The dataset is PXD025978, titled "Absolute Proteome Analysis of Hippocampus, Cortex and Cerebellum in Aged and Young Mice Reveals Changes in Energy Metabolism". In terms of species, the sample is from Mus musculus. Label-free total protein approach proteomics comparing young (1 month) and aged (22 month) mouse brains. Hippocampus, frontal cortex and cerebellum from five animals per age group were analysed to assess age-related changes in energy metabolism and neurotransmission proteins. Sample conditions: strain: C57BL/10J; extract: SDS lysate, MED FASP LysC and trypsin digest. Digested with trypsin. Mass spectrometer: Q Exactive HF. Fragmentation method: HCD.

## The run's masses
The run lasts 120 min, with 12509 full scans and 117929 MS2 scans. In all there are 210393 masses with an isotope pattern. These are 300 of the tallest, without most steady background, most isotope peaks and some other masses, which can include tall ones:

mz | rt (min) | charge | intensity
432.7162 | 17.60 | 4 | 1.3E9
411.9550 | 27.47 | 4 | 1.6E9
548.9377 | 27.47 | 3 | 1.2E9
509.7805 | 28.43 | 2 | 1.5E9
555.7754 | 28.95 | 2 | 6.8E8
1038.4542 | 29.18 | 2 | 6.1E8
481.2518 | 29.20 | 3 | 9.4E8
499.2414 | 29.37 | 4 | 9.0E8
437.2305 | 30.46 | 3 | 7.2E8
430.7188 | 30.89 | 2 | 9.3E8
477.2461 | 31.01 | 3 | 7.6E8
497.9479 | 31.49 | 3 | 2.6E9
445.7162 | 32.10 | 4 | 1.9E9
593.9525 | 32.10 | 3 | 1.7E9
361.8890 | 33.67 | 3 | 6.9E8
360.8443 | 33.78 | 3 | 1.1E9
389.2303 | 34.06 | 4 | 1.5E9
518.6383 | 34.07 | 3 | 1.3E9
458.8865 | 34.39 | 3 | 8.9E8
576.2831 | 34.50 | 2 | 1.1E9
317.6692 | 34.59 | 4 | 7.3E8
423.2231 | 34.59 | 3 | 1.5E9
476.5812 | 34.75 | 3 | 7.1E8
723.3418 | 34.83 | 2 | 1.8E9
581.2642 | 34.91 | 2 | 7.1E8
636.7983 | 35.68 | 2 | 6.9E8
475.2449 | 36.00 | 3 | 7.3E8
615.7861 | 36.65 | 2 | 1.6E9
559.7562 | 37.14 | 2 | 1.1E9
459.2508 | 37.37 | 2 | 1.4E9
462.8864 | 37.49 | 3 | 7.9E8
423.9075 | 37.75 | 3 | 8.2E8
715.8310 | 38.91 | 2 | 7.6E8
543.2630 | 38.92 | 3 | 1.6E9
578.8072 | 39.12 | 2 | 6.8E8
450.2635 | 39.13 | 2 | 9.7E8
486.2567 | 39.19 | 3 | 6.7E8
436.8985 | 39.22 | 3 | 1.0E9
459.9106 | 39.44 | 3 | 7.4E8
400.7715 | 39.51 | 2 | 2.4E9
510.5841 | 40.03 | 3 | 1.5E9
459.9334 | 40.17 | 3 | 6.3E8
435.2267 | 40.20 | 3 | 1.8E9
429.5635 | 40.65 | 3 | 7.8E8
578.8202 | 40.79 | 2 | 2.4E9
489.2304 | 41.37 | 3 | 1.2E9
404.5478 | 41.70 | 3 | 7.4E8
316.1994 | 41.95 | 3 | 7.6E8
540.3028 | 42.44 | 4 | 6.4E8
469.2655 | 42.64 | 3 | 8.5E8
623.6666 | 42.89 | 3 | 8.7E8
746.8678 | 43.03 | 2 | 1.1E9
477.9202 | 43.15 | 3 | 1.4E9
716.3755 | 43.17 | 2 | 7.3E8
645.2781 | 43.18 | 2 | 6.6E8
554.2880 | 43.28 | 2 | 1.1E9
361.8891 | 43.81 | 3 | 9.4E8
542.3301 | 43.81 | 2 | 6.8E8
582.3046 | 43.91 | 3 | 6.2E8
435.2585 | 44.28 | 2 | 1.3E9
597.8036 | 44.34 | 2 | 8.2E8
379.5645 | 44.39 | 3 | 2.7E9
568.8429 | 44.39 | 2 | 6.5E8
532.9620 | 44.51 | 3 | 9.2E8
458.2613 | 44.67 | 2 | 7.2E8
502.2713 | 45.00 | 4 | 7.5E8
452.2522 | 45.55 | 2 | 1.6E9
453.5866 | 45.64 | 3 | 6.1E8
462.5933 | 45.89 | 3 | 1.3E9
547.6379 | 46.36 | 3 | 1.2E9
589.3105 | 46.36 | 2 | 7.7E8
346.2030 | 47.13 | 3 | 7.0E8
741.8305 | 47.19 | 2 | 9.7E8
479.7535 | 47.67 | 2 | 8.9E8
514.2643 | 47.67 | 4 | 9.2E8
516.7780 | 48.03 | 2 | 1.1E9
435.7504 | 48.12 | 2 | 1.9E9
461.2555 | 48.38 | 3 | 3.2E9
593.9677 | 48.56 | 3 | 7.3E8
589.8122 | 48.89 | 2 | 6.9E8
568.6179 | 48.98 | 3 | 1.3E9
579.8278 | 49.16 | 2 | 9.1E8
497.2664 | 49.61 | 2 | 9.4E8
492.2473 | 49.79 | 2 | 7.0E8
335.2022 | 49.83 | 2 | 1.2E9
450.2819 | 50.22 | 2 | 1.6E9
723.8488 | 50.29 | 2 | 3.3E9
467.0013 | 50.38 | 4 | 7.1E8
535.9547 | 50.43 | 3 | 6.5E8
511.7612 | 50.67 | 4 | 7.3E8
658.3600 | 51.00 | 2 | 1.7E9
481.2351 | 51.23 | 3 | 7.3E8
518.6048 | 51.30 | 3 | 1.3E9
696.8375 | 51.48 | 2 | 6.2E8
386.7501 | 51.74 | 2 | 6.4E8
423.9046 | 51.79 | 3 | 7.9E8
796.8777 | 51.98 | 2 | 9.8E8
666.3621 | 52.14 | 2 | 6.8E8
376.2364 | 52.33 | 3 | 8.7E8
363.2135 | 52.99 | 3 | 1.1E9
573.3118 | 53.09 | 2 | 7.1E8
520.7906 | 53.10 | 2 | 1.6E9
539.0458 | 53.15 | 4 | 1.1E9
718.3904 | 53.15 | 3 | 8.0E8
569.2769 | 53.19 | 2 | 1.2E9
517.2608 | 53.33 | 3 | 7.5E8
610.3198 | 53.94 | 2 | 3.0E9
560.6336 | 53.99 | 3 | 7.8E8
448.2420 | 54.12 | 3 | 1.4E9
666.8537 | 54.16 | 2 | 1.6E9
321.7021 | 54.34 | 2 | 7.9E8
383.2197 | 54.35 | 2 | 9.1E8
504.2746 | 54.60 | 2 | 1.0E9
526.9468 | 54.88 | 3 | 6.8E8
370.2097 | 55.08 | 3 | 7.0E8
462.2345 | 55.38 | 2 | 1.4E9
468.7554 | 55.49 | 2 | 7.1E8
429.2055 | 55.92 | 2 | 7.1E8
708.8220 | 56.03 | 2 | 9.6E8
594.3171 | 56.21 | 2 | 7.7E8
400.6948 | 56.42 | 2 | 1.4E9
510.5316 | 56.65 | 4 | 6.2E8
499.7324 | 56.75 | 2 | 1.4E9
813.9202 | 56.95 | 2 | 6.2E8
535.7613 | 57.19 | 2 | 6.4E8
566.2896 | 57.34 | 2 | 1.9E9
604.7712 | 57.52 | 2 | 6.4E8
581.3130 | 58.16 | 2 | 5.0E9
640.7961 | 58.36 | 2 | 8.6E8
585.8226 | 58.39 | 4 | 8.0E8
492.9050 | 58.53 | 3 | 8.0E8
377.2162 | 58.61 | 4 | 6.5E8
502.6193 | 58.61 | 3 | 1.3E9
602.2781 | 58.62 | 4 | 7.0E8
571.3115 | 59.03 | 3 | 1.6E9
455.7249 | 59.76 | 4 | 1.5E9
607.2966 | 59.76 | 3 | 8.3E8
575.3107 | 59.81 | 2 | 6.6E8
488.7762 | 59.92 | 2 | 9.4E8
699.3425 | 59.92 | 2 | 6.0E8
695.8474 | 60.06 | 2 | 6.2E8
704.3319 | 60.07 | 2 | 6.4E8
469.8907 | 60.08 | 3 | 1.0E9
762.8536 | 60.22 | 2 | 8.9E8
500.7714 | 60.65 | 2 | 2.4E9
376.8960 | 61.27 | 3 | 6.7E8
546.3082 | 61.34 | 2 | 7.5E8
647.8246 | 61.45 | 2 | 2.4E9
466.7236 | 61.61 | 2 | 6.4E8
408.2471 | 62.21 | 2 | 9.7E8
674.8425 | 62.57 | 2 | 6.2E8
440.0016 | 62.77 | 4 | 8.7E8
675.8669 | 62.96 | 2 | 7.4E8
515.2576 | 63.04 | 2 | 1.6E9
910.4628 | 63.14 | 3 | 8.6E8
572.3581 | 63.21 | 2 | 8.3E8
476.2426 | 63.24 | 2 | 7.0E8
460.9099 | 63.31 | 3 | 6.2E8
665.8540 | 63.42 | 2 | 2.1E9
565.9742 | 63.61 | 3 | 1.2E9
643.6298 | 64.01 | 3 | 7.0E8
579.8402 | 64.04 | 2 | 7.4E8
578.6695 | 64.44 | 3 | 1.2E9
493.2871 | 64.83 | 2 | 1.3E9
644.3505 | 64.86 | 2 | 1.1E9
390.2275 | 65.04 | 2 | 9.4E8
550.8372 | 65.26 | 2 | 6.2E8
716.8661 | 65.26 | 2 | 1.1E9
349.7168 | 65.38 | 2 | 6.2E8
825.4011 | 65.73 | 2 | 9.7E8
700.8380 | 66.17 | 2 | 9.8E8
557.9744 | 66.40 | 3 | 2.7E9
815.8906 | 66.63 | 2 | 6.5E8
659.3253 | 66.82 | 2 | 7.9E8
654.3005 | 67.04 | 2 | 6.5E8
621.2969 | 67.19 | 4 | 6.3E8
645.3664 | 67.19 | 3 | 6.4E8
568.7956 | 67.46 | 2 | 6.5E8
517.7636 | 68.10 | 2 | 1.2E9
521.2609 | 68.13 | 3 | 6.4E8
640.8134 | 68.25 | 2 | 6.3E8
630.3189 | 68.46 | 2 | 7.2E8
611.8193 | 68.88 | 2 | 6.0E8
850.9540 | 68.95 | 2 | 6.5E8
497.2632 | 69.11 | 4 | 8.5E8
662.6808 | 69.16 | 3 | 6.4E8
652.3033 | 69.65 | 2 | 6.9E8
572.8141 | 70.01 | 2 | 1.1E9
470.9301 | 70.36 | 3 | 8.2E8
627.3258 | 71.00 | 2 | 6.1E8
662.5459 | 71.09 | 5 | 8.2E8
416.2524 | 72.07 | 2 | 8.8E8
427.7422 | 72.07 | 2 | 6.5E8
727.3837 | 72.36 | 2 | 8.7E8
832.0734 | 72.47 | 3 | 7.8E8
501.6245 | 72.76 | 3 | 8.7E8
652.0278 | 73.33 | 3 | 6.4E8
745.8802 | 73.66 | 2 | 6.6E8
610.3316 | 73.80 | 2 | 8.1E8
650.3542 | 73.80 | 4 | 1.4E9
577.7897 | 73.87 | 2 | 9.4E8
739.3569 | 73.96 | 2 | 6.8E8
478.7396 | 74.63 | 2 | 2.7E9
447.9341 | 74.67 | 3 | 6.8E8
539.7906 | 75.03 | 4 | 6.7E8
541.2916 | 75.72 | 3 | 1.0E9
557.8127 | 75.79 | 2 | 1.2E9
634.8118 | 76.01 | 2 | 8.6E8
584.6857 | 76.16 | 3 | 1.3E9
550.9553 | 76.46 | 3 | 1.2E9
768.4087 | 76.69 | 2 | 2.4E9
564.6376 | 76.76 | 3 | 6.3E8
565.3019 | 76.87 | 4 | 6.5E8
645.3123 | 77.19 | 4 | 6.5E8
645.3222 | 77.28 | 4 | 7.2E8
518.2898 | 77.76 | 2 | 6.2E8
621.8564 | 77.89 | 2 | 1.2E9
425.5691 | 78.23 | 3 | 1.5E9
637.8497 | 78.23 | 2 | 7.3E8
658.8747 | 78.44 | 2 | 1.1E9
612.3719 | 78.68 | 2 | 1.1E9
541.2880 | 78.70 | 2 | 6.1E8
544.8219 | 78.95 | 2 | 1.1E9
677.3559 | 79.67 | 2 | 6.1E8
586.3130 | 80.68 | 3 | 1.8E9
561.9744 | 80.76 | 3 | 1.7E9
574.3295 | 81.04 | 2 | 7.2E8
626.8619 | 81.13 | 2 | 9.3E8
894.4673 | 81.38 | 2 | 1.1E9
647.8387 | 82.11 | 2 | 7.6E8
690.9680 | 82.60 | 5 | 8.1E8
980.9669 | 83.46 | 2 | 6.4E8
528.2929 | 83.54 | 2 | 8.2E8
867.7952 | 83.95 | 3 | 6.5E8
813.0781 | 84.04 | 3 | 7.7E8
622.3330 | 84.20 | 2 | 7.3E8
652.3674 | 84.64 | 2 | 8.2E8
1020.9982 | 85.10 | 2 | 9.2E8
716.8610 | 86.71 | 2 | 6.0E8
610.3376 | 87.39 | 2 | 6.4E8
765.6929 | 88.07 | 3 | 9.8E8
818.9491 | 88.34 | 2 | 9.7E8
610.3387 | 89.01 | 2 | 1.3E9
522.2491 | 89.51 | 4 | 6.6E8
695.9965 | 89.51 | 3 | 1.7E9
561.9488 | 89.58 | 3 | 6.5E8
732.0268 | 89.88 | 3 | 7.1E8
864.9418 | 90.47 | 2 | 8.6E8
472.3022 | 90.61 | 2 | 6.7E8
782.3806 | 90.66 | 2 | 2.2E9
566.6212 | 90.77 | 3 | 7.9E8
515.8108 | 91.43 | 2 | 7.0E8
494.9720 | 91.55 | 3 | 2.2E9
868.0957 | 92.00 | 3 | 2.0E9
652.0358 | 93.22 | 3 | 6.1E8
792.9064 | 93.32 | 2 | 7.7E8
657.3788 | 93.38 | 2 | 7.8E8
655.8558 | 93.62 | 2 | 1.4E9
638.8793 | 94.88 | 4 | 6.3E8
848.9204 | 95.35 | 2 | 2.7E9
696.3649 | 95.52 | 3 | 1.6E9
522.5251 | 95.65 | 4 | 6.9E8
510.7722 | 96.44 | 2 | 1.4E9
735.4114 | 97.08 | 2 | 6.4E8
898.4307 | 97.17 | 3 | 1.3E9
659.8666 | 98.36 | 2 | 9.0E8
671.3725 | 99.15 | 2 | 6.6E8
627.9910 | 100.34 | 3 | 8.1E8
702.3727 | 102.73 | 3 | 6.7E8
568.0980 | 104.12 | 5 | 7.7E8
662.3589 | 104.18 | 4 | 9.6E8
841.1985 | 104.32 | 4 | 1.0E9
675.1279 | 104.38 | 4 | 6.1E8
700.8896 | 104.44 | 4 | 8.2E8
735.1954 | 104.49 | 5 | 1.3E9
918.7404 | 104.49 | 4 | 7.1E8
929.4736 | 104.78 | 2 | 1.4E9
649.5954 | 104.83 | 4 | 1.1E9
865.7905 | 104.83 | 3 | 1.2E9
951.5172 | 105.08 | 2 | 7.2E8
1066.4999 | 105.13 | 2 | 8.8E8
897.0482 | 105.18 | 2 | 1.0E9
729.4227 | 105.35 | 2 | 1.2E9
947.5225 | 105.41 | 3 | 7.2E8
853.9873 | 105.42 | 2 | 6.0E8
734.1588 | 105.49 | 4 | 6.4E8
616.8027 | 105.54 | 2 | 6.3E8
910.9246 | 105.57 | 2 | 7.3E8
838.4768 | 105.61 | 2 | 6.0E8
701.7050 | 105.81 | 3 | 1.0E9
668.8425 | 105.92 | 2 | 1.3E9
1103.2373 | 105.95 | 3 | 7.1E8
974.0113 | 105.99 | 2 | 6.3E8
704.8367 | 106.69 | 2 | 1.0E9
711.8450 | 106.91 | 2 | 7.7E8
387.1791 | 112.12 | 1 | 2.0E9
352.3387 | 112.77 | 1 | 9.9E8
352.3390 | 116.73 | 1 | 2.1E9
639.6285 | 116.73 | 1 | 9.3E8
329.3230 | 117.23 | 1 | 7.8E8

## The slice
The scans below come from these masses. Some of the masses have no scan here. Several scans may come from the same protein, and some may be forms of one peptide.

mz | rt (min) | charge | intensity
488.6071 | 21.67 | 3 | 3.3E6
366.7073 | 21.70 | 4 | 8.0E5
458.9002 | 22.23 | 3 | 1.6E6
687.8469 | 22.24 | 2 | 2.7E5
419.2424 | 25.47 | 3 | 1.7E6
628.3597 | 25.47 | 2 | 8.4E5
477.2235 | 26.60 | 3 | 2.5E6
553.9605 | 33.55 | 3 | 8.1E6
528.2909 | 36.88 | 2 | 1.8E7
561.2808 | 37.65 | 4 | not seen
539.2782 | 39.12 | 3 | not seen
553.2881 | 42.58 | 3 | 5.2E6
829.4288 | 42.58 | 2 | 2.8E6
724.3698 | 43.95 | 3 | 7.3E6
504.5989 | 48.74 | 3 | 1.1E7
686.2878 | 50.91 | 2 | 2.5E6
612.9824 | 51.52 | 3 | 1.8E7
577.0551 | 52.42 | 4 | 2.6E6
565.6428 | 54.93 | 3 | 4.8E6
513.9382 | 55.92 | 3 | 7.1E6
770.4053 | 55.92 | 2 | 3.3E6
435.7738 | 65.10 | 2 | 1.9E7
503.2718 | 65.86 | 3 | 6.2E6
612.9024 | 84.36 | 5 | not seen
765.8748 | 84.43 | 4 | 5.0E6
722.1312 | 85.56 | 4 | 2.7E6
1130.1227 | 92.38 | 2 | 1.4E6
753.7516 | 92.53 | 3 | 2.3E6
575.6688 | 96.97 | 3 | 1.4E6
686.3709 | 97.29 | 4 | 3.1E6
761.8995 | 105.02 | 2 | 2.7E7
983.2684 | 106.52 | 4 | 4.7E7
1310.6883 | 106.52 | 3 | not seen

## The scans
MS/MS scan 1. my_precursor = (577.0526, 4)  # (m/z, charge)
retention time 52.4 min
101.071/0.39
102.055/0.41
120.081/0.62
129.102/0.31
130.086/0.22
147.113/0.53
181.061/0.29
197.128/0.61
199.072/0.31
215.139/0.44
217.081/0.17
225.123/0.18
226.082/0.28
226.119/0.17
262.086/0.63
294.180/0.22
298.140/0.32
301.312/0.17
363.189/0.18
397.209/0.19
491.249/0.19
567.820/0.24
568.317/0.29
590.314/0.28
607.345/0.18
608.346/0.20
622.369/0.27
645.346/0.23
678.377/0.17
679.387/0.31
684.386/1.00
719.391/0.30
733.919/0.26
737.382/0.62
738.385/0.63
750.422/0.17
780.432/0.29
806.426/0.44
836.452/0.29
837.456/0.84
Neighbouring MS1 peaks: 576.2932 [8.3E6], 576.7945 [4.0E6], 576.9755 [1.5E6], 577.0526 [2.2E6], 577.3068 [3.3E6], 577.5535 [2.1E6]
Top candidate: ELETAQDRNLGIQSQFTRAK
Match confidence: strong, 90%
Interpreted peaks: Imm-Q (101.071), a1 (102.055), Imm-F (120.081), y1-H2O (129.102), y1-NH3 (130.086), y1 (147.113), a2 (215.139), b2-H2O (225.123), y10(2+) (568.317), y5 (622.369), y17(3+) (645.346), y6 (750.422), y7 (837.456)

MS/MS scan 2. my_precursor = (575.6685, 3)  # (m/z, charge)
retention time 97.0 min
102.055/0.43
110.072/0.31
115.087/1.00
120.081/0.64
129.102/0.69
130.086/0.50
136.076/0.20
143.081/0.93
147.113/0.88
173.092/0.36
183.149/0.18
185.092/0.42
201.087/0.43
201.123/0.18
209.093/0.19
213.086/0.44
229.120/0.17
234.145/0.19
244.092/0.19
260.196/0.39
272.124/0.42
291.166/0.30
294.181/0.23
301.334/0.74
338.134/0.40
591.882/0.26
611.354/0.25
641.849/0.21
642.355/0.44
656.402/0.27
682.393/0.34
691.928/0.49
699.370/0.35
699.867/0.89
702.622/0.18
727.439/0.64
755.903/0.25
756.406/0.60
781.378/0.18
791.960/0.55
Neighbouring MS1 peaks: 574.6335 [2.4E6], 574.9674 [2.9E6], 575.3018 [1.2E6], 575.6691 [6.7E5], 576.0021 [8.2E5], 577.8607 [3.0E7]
Top candidate: AAEAAEVILRVDNIIK
Match confidence: strong, 90%
Interpreted peaks: Imm-E (102.055), a2 (115.087), y1-H2O (129.102), y1-NH3 (130.086), b2 (143.081), y1 (147.113), y2 (260.196), b3 (272.124), y10(2+) (591.882), y11(2+) (656.402), y12(2+) (691.928), y13(2+) (727.439), y14(2+) (791.960)

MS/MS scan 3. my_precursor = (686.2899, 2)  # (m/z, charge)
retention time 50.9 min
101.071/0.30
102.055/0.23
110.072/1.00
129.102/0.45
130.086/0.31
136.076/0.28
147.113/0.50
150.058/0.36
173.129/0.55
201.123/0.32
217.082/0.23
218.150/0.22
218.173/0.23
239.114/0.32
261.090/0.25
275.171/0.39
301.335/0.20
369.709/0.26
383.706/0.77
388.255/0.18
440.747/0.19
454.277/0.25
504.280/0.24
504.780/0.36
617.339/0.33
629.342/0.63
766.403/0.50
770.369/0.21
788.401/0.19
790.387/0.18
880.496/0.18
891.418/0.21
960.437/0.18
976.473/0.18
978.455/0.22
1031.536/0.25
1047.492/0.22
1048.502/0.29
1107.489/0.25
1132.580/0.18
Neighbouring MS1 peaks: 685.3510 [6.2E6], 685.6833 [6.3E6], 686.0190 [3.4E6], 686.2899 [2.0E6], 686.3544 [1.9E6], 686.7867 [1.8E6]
Top candidate: DPRTVYGGGCSEM
Match confidence: weak, 60%
Interpreted peaks: Imm-E (102.055), Imm-Y (136.076), y1 (150.058), y2-H2O (261.090)

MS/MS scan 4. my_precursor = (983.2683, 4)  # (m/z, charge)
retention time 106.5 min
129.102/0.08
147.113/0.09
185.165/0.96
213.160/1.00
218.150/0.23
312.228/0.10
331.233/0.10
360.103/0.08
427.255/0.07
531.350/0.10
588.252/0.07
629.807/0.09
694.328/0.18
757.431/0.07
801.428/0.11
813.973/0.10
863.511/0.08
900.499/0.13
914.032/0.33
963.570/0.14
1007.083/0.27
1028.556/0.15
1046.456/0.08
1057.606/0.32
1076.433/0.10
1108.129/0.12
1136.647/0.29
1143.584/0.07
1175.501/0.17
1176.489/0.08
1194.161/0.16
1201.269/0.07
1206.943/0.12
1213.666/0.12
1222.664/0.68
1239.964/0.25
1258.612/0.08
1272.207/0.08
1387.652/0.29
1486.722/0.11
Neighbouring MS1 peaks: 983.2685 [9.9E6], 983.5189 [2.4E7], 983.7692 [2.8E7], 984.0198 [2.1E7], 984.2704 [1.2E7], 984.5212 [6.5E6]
Top candidate: VLVDMSRVQDDEVGDGTTSVTVLAAELLREAESLIAK
Match confidence: very strong, 99%
Interpreted peaks: y1-H2O (129.102), y1 (147.113), a2 (185.165), b2 (213.160), y2 (218.150), b3 (312.228), y3 (331.233), int DDE (360.103), b4 (427.255), y5 (531.350), b11(2+) (629.807), b12(2+) (694.328), y14(2+) (757.431), b7 (801.428), y15(2+) (813.973), y16(2+) (863.511), b8 (900.499), y17(2+) (914.032), y18(2+) (963.570), y19(2+) (1007.083), b9 (1028.556), y20(2+) (1057.606), y21(2+) (1108.129), y22(2+) (1136.647), b10 (1143.584), y23(2+) (1194.161), y34(3+) (1206.943), y24-H2O(2+) (1213.666), y24(2+) (1222.664), y35(3+) (1239.964), b11 (1258.612), y25(2+) (1272.207), b12 (1387.652), b13 (1486.722)

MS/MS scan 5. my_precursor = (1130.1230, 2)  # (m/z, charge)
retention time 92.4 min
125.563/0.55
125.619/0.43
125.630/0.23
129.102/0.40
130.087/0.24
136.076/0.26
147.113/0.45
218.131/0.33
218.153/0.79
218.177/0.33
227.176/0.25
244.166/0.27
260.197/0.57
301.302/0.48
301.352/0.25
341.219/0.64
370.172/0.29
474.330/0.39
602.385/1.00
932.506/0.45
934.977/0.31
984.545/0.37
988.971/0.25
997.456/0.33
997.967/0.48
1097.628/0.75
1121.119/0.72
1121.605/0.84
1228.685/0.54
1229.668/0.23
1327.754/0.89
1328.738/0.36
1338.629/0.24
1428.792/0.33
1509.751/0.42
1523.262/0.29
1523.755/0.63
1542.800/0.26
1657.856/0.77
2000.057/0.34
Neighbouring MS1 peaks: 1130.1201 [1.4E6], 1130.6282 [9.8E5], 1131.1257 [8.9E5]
Top candidate: ILLSSGRDAALMVTNDGATILK
Match confidence: very strong, 99%
Interpreted peaks: y1-H2O (129.102), y1-NH3 (130.087), y1 (147.113), b2 (227.176), y2 (260.197), y4 (474.330), y6 (602.385), y9 (932.506), b19-H2O(2+) (934.977), b10 (984.545), b11 (1097.628), precursor-H2O(2+) (1121.119), precursor-NH3(2+) (1121.605), b12 (1228.685), b13 (1327.754), y13-H2O (1328.738), b14 (1428.792), b16 (1657.856), b20 (2000.057)

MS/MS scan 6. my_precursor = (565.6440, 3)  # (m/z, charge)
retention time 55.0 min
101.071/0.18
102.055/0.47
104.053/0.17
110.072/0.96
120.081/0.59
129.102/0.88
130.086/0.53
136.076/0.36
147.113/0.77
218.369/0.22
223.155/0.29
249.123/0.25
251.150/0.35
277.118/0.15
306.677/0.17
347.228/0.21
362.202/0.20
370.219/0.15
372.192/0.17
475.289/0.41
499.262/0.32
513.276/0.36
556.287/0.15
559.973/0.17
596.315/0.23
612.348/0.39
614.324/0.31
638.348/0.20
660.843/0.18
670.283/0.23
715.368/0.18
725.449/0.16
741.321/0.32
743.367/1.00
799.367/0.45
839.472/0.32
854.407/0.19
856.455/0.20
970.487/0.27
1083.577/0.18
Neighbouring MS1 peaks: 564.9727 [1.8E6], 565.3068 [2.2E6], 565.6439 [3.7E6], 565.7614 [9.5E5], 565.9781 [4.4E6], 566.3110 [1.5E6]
Top candidate: RQLDTEINLHLNTK
Match confidence: very strong, 99%
Interpreted peaks: Imm-Q (101.071), Imm-E (102.055), Imm-H (110.072), y1-H2O (129.102), y1-NH3 (130.086), y1 (147.113), int LH-CO (223.155), int LH (251.150), y5(2+) (306.677), y3 (362.202), b6(2+) (372.192), y4 (475.289), b4 (513.276), precursor-NH3(3+) (559.973), b5-H2O (596.315), y5 (612.348), b5 (614.324), a6 (715.368), b6 (743.367), y7 (839.472), b7 (856.455), b8 (970.487), b9 (1083.577)
Likely also present: RNVEGQDM(+15.99)LYQSLK/3 at m/z 566.28, with y3 (347.228), b3 (370.219), b4 (499.262), b5 (556.287), y5 (638.348), b7 (799.367)

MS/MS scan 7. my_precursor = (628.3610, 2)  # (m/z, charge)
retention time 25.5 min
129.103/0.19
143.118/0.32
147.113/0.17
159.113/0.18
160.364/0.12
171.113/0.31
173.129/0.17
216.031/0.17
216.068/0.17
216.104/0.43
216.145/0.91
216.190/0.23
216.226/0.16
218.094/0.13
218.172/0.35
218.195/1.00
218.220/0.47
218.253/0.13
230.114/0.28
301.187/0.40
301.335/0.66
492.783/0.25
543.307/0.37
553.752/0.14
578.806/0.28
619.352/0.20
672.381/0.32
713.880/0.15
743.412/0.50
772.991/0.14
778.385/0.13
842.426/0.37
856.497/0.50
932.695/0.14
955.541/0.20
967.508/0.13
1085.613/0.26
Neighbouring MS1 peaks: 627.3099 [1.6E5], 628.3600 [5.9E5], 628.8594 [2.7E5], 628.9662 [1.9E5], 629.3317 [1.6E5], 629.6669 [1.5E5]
Top candidate: AVTQLANRTPGK
Match confidence: very strong, 99%
Interpreted peaks: y1-H2O (129.103), a2 (143.118), y1 (147.113), b2 (171.113), y3 (301.187), y9(2+) (492.783), y10(2+) (543.307), precursor-H2O(2+) (619.352), y6 (672.381), y7 (743.412), y8 (856.497), b9 (955.541), y10 (1085.613)

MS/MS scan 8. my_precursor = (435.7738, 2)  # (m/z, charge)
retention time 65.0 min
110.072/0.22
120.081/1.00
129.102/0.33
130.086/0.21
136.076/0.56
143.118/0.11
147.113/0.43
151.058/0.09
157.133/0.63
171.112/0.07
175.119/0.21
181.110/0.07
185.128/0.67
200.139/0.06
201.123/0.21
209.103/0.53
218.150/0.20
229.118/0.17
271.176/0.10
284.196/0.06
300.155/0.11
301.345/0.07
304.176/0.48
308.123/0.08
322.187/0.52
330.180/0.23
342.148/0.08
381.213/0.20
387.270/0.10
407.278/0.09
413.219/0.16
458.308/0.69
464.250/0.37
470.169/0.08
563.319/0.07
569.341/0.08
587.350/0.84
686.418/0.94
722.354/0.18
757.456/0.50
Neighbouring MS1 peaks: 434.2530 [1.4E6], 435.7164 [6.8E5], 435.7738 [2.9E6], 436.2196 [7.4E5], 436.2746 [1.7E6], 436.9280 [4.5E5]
Top candidate: LAVEAVLR
Match confidence: strong, 95%
Interpreted peaks: int AV-CO (143.118), a2 (157.133), int AV (171.112), y1 (175.119), b2 (185.128), int VE-CO (201.123), int VE (229.118), y2-NH3 (271.176), b3 (284.196), int AVE (300.155), y3 (387.270), y4 (458.308), y5-H2O (569.341), y5 (587.350), y6 (686.418), y7 (757.456)

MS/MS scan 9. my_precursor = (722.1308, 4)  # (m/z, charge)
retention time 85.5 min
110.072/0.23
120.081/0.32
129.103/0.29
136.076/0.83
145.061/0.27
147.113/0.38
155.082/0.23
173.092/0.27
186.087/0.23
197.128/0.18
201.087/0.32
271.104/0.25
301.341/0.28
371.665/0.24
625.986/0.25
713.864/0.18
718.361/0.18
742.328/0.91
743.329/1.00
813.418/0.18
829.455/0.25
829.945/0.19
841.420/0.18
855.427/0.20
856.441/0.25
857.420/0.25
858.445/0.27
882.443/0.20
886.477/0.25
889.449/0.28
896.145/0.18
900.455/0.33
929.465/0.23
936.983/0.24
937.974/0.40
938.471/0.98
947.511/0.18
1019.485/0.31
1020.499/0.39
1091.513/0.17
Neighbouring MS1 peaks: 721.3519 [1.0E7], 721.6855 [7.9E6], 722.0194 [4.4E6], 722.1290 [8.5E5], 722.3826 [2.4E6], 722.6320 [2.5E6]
Top candidate: AEIARSNASLTNNQNLIQSLREDLSK
Match confidence: strong, 90%
Interpreted peaks: y1-H2O (129.103), y1 (147.113), a2 (173.092), b2 (201.087), b8 (813.418), y14(2+) (829.455), b9-H2O (882.443), y15(2+) (886.477), b9 (900.455), y16(2+) (936.983), y8 (947.511)

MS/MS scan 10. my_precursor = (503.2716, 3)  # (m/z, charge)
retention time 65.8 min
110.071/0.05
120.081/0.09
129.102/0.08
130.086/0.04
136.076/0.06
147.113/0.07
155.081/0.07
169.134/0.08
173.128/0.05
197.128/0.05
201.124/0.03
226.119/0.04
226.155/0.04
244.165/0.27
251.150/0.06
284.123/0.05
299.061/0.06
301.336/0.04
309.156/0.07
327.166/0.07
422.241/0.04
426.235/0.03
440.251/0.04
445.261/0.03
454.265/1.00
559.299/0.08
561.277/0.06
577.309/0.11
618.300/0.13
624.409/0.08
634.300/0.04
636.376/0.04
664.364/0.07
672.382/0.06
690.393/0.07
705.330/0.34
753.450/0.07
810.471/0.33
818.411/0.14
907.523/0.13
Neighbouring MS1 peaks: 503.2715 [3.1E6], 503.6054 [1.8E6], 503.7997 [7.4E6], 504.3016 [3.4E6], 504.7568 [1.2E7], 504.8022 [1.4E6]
Top candidate: IHPQTIISGWREA
Match confidence: very strong, 99%
Interpreted peaks: Imm-H (110.071), b2 (251.150), int PQT-H2O (309.156), int PQT (327.166), int PQTI (440.251), b5-H2O (559.299), y4 (561.277), b5 (577.309), y5 (618.300), b6-H2O (672.382), b6 (690.393), y6 (705.330), y7 (818.411)

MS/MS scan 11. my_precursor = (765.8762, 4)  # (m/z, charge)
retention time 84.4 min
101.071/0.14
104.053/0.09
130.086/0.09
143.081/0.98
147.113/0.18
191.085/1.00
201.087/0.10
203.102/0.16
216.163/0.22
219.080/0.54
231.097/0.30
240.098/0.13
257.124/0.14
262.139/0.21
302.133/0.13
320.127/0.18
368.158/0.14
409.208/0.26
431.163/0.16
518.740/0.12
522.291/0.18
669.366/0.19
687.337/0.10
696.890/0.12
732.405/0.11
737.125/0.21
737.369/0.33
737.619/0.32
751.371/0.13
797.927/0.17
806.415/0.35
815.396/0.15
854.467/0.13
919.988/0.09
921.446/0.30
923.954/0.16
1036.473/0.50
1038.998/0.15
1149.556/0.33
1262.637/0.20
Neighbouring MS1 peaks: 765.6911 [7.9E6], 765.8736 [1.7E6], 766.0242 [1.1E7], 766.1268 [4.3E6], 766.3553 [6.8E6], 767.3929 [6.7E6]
Top candidate: DPRTVYGGGCSEMLMAHAVTQLANRTPGK
Match confidence: weak, 60%
Interpreted peaks: Imm-Q (101.071), Imm-M (104.053), y1-NH3 (130.086), y1 (147.113), y13(2+) (696.890), y14(2+) (732.405), y15(2+) (797.927), y16(2+) (854.467), y17(2+) (919.988)

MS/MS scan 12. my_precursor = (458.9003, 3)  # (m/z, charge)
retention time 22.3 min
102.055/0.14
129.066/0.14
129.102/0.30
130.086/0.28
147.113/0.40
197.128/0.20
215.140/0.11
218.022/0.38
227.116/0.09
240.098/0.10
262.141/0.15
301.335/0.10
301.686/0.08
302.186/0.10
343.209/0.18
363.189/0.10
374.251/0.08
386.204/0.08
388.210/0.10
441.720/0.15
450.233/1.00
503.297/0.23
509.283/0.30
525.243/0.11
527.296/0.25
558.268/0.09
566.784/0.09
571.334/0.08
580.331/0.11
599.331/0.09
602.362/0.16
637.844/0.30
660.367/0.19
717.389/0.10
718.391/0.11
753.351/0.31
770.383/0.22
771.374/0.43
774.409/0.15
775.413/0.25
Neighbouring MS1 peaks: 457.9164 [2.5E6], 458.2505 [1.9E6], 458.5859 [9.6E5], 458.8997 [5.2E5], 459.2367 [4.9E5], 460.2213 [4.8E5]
Top candidate: EIQRLQEDTDK
Match confidence: very strong, 99%
Interpreted peaks: a1 (102.055), y1-H2O (129.102), y1-NH3 (130.086), y1 (147.113), a2 (215.140), y2 (262.141), y3 (363.189), b4-H2O (509.283), b4 (527.296), y9-NH3(2+) (558.268), y9(2+) (566.784)
Likely also present: SRVPSAGDVERAK/3 at m/z 457.92, with b3 (343.209), y3 (374.251), y4 (503.297), y5 (602.362), y6 (717.389), b8 (770.383), y7 (774.409)

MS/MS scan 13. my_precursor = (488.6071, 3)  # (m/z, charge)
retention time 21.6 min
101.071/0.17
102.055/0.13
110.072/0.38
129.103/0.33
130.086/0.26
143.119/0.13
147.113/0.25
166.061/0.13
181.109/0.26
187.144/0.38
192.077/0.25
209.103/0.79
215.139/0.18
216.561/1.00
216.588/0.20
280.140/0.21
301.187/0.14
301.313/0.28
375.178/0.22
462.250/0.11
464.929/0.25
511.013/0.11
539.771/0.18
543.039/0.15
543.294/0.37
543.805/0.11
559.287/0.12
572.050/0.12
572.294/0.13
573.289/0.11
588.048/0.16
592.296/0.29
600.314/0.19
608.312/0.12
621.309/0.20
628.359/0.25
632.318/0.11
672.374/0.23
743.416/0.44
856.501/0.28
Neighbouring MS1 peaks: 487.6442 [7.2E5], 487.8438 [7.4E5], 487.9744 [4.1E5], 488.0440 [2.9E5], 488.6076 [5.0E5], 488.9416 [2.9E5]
Against scan 7, the neutral mass is about 208.09 Da heavier. Recurring here: scan 7's y1, y3, y6, y7 and y8.
Top candidate: AHAVTQLANRTPGK
Match confidence: very strong, 99%
Interpreted peaks: Imm-Q (101.071), Imm-H (110.072), y1-H2O (129.103), y1-NH3 (130.086), y1 (147.113), a2 (181.109), b2 (209.103), b3 (280.140), y3 (301.187), b5-H2O (462.250), y13(3+) (464.929), b6 (608.312), y12(2+) (628.359), y6 (672.374), y7 (743.416), y8 (856.501)

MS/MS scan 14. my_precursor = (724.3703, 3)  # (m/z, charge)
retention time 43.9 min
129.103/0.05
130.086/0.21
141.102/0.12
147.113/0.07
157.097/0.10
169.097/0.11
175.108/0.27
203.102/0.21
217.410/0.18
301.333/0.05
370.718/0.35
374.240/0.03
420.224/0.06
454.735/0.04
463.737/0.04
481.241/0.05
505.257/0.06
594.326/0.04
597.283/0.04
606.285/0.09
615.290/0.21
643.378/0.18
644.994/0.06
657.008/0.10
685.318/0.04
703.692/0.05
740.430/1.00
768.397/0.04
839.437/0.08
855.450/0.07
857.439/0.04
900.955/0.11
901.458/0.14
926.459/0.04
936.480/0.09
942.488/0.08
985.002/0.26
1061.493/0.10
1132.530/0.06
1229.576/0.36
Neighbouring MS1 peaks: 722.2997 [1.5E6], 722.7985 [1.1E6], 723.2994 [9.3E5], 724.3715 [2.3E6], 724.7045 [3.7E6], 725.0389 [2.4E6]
Top candidate: TTPASGERGIASTSDPPTANIK
Match confidence: strong, 90%
Interpreted peaks: y1-H2O (129.103), y1-NH3 (130.086), int PA-CO (141.102), y1 (147.113), int PA (169.097), a2 (175.108), b2 (203.102), y7(2+) (370.718), y3 (374.240), int PPTAN (481.241), int PPTANI (594.326), y6 (643.378), y20(3+) (657.008), y7 (740.430), y8 (855.450), y17(2+) (857.439), y18(2+) (900.955), y18(2+) iso1 (901.458), y19(2+) (936.480), y9 (942.488), y20(2+) (985.002)

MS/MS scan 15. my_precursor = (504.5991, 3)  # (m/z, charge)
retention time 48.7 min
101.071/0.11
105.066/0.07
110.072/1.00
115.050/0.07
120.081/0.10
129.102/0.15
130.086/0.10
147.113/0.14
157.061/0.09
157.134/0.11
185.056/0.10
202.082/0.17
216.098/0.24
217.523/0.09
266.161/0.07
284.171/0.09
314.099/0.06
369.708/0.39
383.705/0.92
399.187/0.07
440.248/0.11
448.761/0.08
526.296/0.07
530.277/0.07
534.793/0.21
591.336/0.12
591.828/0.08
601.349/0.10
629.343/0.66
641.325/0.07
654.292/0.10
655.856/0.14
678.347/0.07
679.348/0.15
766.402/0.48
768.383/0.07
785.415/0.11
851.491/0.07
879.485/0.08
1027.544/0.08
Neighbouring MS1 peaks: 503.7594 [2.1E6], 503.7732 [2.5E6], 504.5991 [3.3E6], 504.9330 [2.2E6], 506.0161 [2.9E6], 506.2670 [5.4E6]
Top candidate: SNELTRAVDELHK
Match confidence: very strong, 99%
Interpreted peaks: Imm-H (110.072), y1-H2O (129.102), y1-NH3 (130.086), y1 (147.113), b2-NH3 (185.056), b2 (202.082), y2-H2O (266.161), y2 (284.171), b3-NH3 (314.099), y4 (526.296), y9(2+) (534.793), y10(2+) (591.336), y5 (641.325), y11(2+) (655.856)

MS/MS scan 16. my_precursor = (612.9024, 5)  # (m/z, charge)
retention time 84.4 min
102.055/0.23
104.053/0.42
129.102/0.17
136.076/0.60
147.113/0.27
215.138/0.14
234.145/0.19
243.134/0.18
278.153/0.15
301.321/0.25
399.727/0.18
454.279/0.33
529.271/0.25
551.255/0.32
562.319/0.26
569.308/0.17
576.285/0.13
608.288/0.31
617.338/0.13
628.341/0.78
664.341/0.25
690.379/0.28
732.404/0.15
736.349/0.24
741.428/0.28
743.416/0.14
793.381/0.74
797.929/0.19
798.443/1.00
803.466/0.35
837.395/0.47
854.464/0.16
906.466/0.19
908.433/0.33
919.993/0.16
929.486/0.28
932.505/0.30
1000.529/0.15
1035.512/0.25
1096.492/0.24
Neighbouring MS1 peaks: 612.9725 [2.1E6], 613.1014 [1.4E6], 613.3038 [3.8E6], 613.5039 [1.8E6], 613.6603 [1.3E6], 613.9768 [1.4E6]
Top candidate: DPRTVYGGGCSEMLMAHAVTQLANRTPGK
Match confidence: strong, 90%
Interpreted peaks: Imm-E (102.055), Imm-M (104.053), y1-H2O (129.102), Imm-Y (136.076), y1 (147.113), b5 (569.308), y14(2+) (732.404), y7 (743.416), y15(2+) (797.929), y16(2+) (854.464), y17(2+) (919.993)

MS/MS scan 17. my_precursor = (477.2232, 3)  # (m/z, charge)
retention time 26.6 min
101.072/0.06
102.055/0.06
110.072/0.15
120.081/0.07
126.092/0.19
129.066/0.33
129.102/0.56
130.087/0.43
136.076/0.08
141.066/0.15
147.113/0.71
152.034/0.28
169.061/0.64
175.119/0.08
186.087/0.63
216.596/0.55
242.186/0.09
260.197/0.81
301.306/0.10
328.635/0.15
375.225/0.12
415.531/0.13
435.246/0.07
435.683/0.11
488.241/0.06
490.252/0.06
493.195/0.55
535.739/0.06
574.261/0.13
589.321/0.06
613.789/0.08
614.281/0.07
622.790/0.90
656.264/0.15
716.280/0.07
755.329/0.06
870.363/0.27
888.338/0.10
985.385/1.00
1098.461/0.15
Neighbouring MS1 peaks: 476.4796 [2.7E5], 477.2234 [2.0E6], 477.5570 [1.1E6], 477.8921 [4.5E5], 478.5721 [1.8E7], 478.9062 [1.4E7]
Top candidate: GQPGDRDDVDDLK
Match confidence: very strong, 99%
Interpreted peaks: Imm-Q (101.072), y1-H2O (129.102), y1-NH3 (130.087), y1 (147.113), b2-NH3 (169.061), b2 (186.087), y2-H2O (242.186), y2 (260.197), y3 (375.225), y11(3+) (415.531), y8(2+) (488.241), y4 (490.252), y10(2+) (574.261), y5 (589.321), y11-H2O(2+) (613.789), y11-NH3(2+) (614.281), y11(2+) (622.790), int PGDRDD (656.264)

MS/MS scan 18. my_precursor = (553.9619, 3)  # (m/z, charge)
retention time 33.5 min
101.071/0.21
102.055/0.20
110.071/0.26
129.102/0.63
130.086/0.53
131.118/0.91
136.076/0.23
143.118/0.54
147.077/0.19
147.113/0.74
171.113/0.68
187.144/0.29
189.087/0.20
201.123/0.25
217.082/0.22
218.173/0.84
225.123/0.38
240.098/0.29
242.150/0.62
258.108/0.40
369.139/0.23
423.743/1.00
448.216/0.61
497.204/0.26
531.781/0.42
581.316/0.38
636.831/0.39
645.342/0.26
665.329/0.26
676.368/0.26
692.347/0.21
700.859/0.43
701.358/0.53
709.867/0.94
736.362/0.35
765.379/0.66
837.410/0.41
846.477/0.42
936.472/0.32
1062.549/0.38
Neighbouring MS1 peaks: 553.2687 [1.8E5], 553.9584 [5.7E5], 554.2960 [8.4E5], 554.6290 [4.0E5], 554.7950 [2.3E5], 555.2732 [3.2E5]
Top candidate: LQEQVTDLRSQNTK
Match confidence: strong, 90%
Interpreted peaks: Imm-Q (101.071), Imm-E (102.055), y1-H2O (129.102), y1-NH3 (130.086), y1 (147.113), int TD-CO (189.087), int VT (201.123), int TD (217.082), b2-NH3 (225.123), int QE-H2O (240.098), b2 (242.150), int QE (258.108), y7(2+) (423.743), y9(2+) (531.781), y10(2+) (581.316), y11-NH3(2+) (636.831), y11(2+) (645.342), y12-H2O(2+) (700.859), y12-NH3(2+) (701.358), y12(2+) (709.867), y13-NH3(2+) (765.379), y7 (846.477), y9 (1062.549)

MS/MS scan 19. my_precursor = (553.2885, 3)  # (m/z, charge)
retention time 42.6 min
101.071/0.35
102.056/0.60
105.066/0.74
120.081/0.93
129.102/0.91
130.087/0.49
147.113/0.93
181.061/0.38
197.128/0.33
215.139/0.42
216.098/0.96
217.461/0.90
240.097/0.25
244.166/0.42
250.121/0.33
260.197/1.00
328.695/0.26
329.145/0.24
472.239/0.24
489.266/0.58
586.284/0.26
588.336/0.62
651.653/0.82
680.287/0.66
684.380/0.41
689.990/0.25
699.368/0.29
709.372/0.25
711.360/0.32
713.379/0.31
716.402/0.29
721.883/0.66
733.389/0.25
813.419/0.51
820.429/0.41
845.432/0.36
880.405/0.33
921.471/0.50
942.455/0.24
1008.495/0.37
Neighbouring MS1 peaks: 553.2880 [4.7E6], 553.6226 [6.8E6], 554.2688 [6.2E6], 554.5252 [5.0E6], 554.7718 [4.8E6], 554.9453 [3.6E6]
Top candidate: SQLRQAEEQVNDLK
Match confidence: very strong, 99%
Interpreted peaks: Imm-Q (101.071), Imm-E (102.056), y1-H2O (129.102), y1-NH3 (130.087), y1 (147.113), b2 (216.098), y2 (260.197), int QAE (329.145), y4-NH3 (472.239), y4 (489.266), y5 (588.336), b6 (684.380), y6-NH3 (699.368), y12-NH3(2+) (713.379), y6 (716.402), y12(2+) (721.883), b7 (813.419), y7 (845.432), b8 (942.455)

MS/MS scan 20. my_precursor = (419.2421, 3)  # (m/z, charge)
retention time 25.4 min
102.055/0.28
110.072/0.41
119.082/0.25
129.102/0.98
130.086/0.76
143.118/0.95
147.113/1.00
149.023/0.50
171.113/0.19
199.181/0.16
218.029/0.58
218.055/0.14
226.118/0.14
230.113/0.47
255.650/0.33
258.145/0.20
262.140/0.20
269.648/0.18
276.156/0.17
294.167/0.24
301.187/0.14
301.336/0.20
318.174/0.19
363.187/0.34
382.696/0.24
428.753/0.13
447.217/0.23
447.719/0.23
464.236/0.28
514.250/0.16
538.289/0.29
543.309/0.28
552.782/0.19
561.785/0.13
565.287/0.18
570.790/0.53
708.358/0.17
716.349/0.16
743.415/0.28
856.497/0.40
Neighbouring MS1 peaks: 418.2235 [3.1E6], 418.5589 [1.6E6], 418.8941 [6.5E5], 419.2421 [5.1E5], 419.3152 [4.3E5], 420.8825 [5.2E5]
The same neutral mass as scan 7, in a different charge state and at about the same time. Recurring here: scan 7's b2, y1, y3, y7, y8 and y10(2+).
Top candidate: AVTQLANRTPGK
Match confidence: strong, 90%
Interpreted peaks: y1-H2O (129.102), y1-NH3 (130.086), a2 (143.118), y1 (147.113), b2 (171.113), y3 (301.187), y8(2+) (428.753), y10(2+) (543.309), y7 (743.415), y8 (856.497)

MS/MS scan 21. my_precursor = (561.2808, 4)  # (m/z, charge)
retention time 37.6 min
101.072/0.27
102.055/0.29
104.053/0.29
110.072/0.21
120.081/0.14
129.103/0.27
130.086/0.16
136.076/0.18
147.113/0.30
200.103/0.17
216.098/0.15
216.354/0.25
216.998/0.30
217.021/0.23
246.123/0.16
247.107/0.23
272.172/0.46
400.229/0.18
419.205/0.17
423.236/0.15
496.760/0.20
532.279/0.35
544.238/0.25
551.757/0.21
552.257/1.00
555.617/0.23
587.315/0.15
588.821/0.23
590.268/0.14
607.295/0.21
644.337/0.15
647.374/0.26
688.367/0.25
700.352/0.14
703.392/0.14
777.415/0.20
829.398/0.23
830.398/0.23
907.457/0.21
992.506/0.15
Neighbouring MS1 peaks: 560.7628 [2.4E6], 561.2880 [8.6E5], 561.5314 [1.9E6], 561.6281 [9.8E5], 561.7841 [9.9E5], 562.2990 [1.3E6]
Top candidate: QHLNNMEAQLASQSTQRTGK
Match confidence: strong, 90%
Interpreted peaks: a1 (101.072), Imm-E (102.055), Imm-M (104.053), Imm-H (110.072), y1-H2O (129.103), y1-NH3 (130.086), y1 (147.113), y9(2+) (496.760), y10(2+) (532.279), y11(2+) (588.821), b5-NH3 (590.268), b5 (607.295), y12-NH3(2+) (644.337), y13(2+) (688.367), y7 (777.415), y9 (992.506)

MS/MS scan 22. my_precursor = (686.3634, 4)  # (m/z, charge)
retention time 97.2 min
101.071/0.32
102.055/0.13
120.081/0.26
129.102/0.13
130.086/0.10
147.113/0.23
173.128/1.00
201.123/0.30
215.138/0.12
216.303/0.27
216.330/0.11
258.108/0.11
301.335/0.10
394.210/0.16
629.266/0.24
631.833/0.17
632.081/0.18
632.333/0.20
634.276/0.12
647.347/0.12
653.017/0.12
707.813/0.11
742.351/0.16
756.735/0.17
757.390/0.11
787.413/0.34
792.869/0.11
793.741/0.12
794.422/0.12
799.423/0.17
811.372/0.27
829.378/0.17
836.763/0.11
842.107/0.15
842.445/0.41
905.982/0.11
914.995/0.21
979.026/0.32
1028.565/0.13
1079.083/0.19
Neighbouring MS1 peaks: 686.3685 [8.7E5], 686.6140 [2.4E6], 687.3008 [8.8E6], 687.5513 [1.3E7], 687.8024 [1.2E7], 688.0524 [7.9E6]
Top candidate: SLQEQTVQLQSELSRLRQDLQDK
Match confidence: strong, 90%
Interpreted peaks: Imm-Q (101.071), Imm-E (102.055), y1-H2O (129.102), y1-NH3 (130.086), y1 (147.113), a2 (173.128), b2 (201.123), y16(3+) (653.017), y13(2+) (794.422), y15-H2O(2+) (905.982), y15(2+) (914.995), y16(2+) (979.026), y17(2+) (1028.565), y18(2+) (1079.083)

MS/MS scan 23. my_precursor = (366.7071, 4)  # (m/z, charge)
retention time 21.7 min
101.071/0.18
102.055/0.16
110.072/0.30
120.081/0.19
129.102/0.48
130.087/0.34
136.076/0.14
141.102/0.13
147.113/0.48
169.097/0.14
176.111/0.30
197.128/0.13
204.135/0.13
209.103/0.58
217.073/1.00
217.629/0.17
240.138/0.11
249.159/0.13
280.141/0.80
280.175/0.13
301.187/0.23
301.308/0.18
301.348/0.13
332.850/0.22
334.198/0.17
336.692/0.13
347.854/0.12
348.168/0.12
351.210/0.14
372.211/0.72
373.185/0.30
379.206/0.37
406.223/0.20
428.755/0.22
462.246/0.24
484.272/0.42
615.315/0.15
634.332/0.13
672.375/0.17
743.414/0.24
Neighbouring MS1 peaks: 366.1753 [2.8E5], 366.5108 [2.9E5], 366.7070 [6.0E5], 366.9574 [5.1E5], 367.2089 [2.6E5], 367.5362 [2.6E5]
The same neutral mass as scan 13, in a different charge state and at about the same time. The peaks in common include that scan's b2, b3, y1, y3, y6 and y7.
Top candidate: AHAVTQLANRTPGK
Match confidence: very strong, 99%
Interpreted peaks: Imm-Q (101.071), Imm-H (110.072), y1-H2O (129.102), y1-NH3 (130.087), y1 (147.113), y2 (204.135), b2 (209.103), b3 (280.141), y3 (301.187), y6(2+) (336.692), y7(2+) (372.211), b4 (379.206), y8(2+) (428.755), b5-H2O (462.246), y9-NH3(2+) (484.272), y6 (672.375), y7 (743.414)

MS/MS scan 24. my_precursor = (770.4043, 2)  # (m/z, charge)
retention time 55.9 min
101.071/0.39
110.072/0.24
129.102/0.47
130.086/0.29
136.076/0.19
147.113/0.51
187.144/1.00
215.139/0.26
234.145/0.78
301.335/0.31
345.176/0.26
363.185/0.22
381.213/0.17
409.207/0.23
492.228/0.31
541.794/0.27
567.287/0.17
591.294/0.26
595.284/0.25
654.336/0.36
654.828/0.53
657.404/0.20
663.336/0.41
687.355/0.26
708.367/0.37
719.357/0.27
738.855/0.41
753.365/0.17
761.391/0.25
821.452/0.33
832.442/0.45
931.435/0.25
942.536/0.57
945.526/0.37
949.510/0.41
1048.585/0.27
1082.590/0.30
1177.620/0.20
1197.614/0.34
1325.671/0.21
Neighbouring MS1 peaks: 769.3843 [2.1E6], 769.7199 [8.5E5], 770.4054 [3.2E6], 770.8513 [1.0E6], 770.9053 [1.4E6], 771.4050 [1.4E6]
Top candidate: TIQDHLLQVEESK
Match confidence: very strong, 99%
Interpreted peaks: Imm-Q (101.071), Imm-H (110.072), y1-H2O (129.102), y1-NH3 (130.086), y1 (147.113), a2 (187.144), b2 (215.139), y2 (234.145), y3-H2O (345.176), y3 (363.185), y4 (492.228), y9(2+) (541.794), a5 (567.287), y5 (591.294), b5 (595.284), y11-H2O(2+) (654.336), y11-NH3(2+) (654.828), y11(2+) (663.336), b6 (708.367), y6 (719.357), precursor-H2O(2+) (761.391), b7 (821.452), y7 (832.442), y8 (945.526), b8 (949.510), b9 (1048.585), y9 (1082.590), b10 (1177.620), y10 (1197.614), y11 (1325.671)

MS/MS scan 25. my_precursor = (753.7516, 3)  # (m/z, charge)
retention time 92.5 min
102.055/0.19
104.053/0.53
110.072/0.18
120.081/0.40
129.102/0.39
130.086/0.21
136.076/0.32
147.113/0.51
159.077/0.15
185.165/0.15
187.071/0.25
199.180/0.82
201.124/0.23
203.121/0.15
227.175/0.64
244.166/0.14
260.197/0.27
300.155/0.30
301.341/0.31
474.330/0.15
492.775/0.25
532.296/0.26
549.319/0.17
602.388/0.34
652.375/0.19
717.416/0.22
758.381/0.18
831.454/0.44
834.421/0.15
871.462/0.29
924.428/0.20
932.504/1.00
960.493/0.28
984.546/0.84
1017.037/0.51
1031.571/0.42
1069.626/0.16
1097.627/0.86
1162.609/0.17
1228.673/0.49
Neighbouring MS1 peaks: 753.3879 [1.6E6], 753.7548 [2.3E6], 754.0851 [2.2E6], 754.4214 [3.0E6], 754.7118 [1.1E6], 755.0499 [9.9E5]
The same neutral mass as scan 5, at another charge and at about the same time. Recurring here: scan 5's b10, b11, b12, y1, y2, y4, y6 and y9.
Top candidate: ILLSSGRDAALMVTNDGATILK
Match confidence: very strong, 99%
Interpreted peaks: Imm-M (104.053), y1-H2O (129.102), y1-NH3 (130.086), y1 (147.113), int DA-CO (159.077), int DA (187.071), a2 (199.180), int LS (201.124), b2 (227.175), y2 (260.197), y4 (474.330), b10(2+) (492.775), b11(2+) (549.319), y6 (602.388), y7 (717.416), y15-NH3(2+) (758.381), y8 (831.454), y9 (932.504), y19(2+) (960.493), b10 (984.546), y20(2+) (1017.037), y10 (1031.571), b11 (1097.627), y11 (1162.609), b12 (1228.673)

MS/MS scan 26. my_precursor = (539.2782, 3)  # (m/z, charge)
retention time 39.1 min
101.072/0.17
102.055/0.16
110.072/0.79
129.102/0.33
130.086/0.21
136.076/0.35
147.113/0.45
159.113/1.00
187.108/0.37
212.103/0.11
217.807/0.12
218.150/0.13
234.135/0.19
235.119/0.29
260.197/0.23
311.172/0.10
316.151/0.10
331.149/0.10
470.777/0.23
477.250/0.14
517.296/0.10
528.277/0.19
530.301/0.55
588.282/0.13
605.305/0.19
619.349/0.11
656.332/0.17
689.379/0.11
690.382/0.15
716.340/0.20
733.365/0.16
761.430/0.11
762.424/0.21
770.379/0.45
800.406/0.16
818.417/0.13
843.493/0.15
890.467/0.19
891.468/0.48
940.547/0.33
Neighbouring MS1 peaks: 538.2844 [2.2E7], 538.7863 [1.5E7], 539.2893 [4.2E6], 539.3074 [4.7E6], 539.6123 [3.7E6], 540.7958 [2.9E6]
Top candidate: ERLEQNLQQMQAK
Match confidence: very strong, 99%
Interpreted peaks: Imm-Q (101.072), a1 (102.055), y1-H2O (129.102), y1-NH3 (130.086), y1 (147.113), y2 (218.150), y4 (477.250), b4 (528.277), y5-NH3 (588.282), y5 (605.305), b5 (656.332), y6-NH3 (716.340), y6 (733.365), b6 (770.379)
Likely also present: HPNVIQELK/2 at m/z 539.31, with b2 (235.119), y2 (260.197), y4 (517.296), b7 (818.417), y7 (843.493), y8 (940.547)

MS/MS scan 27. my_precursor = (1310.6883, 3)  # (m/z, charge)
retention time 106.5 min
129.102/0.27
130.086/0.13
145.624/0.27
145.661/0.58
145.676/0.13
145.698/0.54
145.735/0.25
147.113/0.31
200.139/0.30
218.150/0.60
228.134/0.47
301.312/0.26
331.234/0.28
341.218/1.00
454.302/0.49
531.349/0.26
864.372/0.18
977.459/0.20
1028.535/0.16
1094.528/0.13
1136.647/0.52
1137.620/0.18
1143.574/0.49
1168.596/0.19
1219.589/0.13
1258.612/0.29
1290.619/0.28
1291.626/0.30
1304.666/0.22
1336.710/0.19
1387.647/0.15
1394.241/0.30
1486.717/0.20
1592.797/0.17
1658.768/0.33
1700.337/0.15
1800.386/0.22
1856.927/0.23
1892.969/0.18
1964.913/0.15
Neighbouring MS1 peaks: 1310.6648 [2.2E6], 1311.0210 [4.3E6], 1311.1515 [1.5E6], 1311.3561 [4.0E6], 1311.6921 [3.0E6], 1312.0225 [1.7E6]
The same neutral mass as scan 4, at another charge and at about the same time. The peaks in common include scan 4's b11, b12, b13, y1, y2, y3, y5 and y22(2+).
Top candidate: VLVDMSRVQDDEVGDGTTSVTVLAAELLREAESLIAK
Match confidence: strong, 90%
Interpreted peaks: y1-H2O (129.102), y1-NH3 (130.086), y1 (147.113), y2-H2O (200.139), y2 (218.150), int VQ (228.134), y3 (331.234), y5 (531.349), b21-NH3(2+) (1094.528), y22(2+) (1136.647), b10 (1143.574), b11 (1258.612), precursor-H2O(3+) (1304.666), y26(2+) (1336.710), b12 (1387.647), y27(2+) (1394.241), b13 (1486.717), b15 (1658.768), b32(2+) (1700.337), b34(2+) (1800.386), b35(2+) (1856.927)

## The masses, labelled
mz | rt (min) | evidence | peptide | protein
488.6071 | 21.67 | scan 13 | AHAVTQLANRTPGK | Cct2
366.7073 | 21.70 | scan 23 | AHAVTQLANRTPGK | Cct2
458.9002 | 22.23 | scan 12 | EIQRLQEDTDK | Tpr
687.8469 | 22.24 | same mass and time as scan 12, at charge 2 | EIQRLQEDTDK | Tpr
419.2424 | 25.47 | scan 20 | AVTQLANRTPGK | Cct2
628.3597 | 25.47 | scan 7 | AVTQLANRTPGK | Cct2
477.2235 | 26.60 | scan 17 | GQPGDRDDVDDLK | Tpr
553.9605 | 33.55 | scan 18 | LQEQVTDLRSQNTK | Tpr
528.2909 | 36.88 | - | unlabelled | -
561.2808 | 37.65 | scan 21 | QHLNNMEAQLASQSTQRTGK | Tpr
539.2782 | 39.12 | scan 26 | ERLEQNLQQMQAK | Tpr
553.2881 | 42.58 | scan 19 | SQLRQAEEQVNDLK | Tpr
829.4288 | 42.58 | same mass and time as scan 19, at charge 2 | SQLRQAEEQVNDLK | Tpr
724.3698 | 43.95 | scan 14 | TTPASGERGIASTSDPPTANIK | Tpr
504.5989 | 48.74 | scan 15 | SNELTRAVDELHK | Tpr
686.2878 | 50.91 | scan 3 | DPRTVYGGGCSEM (uncertain) | Cct2, if the peptide is right
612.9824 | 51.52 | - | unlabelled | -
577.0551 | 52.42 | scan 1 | ELETAQDRNLGIQSQFTRAK | Tpr
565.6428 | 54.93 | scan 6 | RQLDTEINLHLNTK | Tpr
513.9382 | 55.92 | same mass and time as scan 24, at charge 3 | TIQDHLLQVEESK | Tpr
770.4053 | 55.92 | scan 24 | TIQDHLLQVEESK | Tpr
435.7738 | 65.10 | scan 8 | LAVEAVLR | Cct2
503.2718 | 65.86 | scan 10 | IHPQTIISGWREA | Cct2
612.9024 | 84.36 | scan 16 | DPRTVYGGGCSEMLMAHAVTQLANRTPGK | Cct2
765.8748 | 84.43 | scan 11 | DPRTVYGGGCSEMLMAHAVTQLANRTPGK (uncertain) | Cct2, if the peptide is right
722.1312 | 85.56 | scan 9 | AEIARSNASLTNNQNLIQSLREDLSK | Tpr
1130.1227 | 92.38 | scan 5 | ILLSSGRDAALMVTNDGATILK | Cct2
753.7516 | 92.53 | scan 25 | ILLSSGRDAALMVTNDGATILK | Cct2
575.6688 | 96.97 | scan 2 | AAEAAEVILRVDNIIK | Cct2
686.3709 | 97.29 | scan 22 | SLQEQTVQLQSELSRLRQDLQDK | Tpr
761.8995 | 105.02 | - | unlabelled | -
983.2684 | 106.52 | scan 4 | VLVDMSRVQDDEVGDGTTSVTVLAAELLREAESLIAK | Cct2
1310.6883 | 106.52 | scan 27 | VLVDMSRVQDDEVGDGTTSVTVLAAELLREAESLIAK | Cct2

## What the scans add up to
- Scans 1, 6, 9, 12, 14, 15, 17, 18, 19, 21, 22, 24 and 26: 13 peptides of Nucleoprotein TPR (Tpr, F6ZDS4). These scans cover residues 172-191, 374-386, 397-409, 538-548, 774-787, 952-965, 980-1026, 1358-1370, 1454-1479, 1587-1609 and 1719-1740 of its 2431 residues.
- Scans 2, 4, 5, 7, 8, 10, 13, 16, 20, 23, 25 and 27: 8 peptides of T-complex protein 1 subunit beta (Cct2, P80314). These scans cover residues 51-72, 83-119, 121-133, 182-189, 403-431 and 507-522 of its 535 residues. Scans 3 and 11 may belong here too.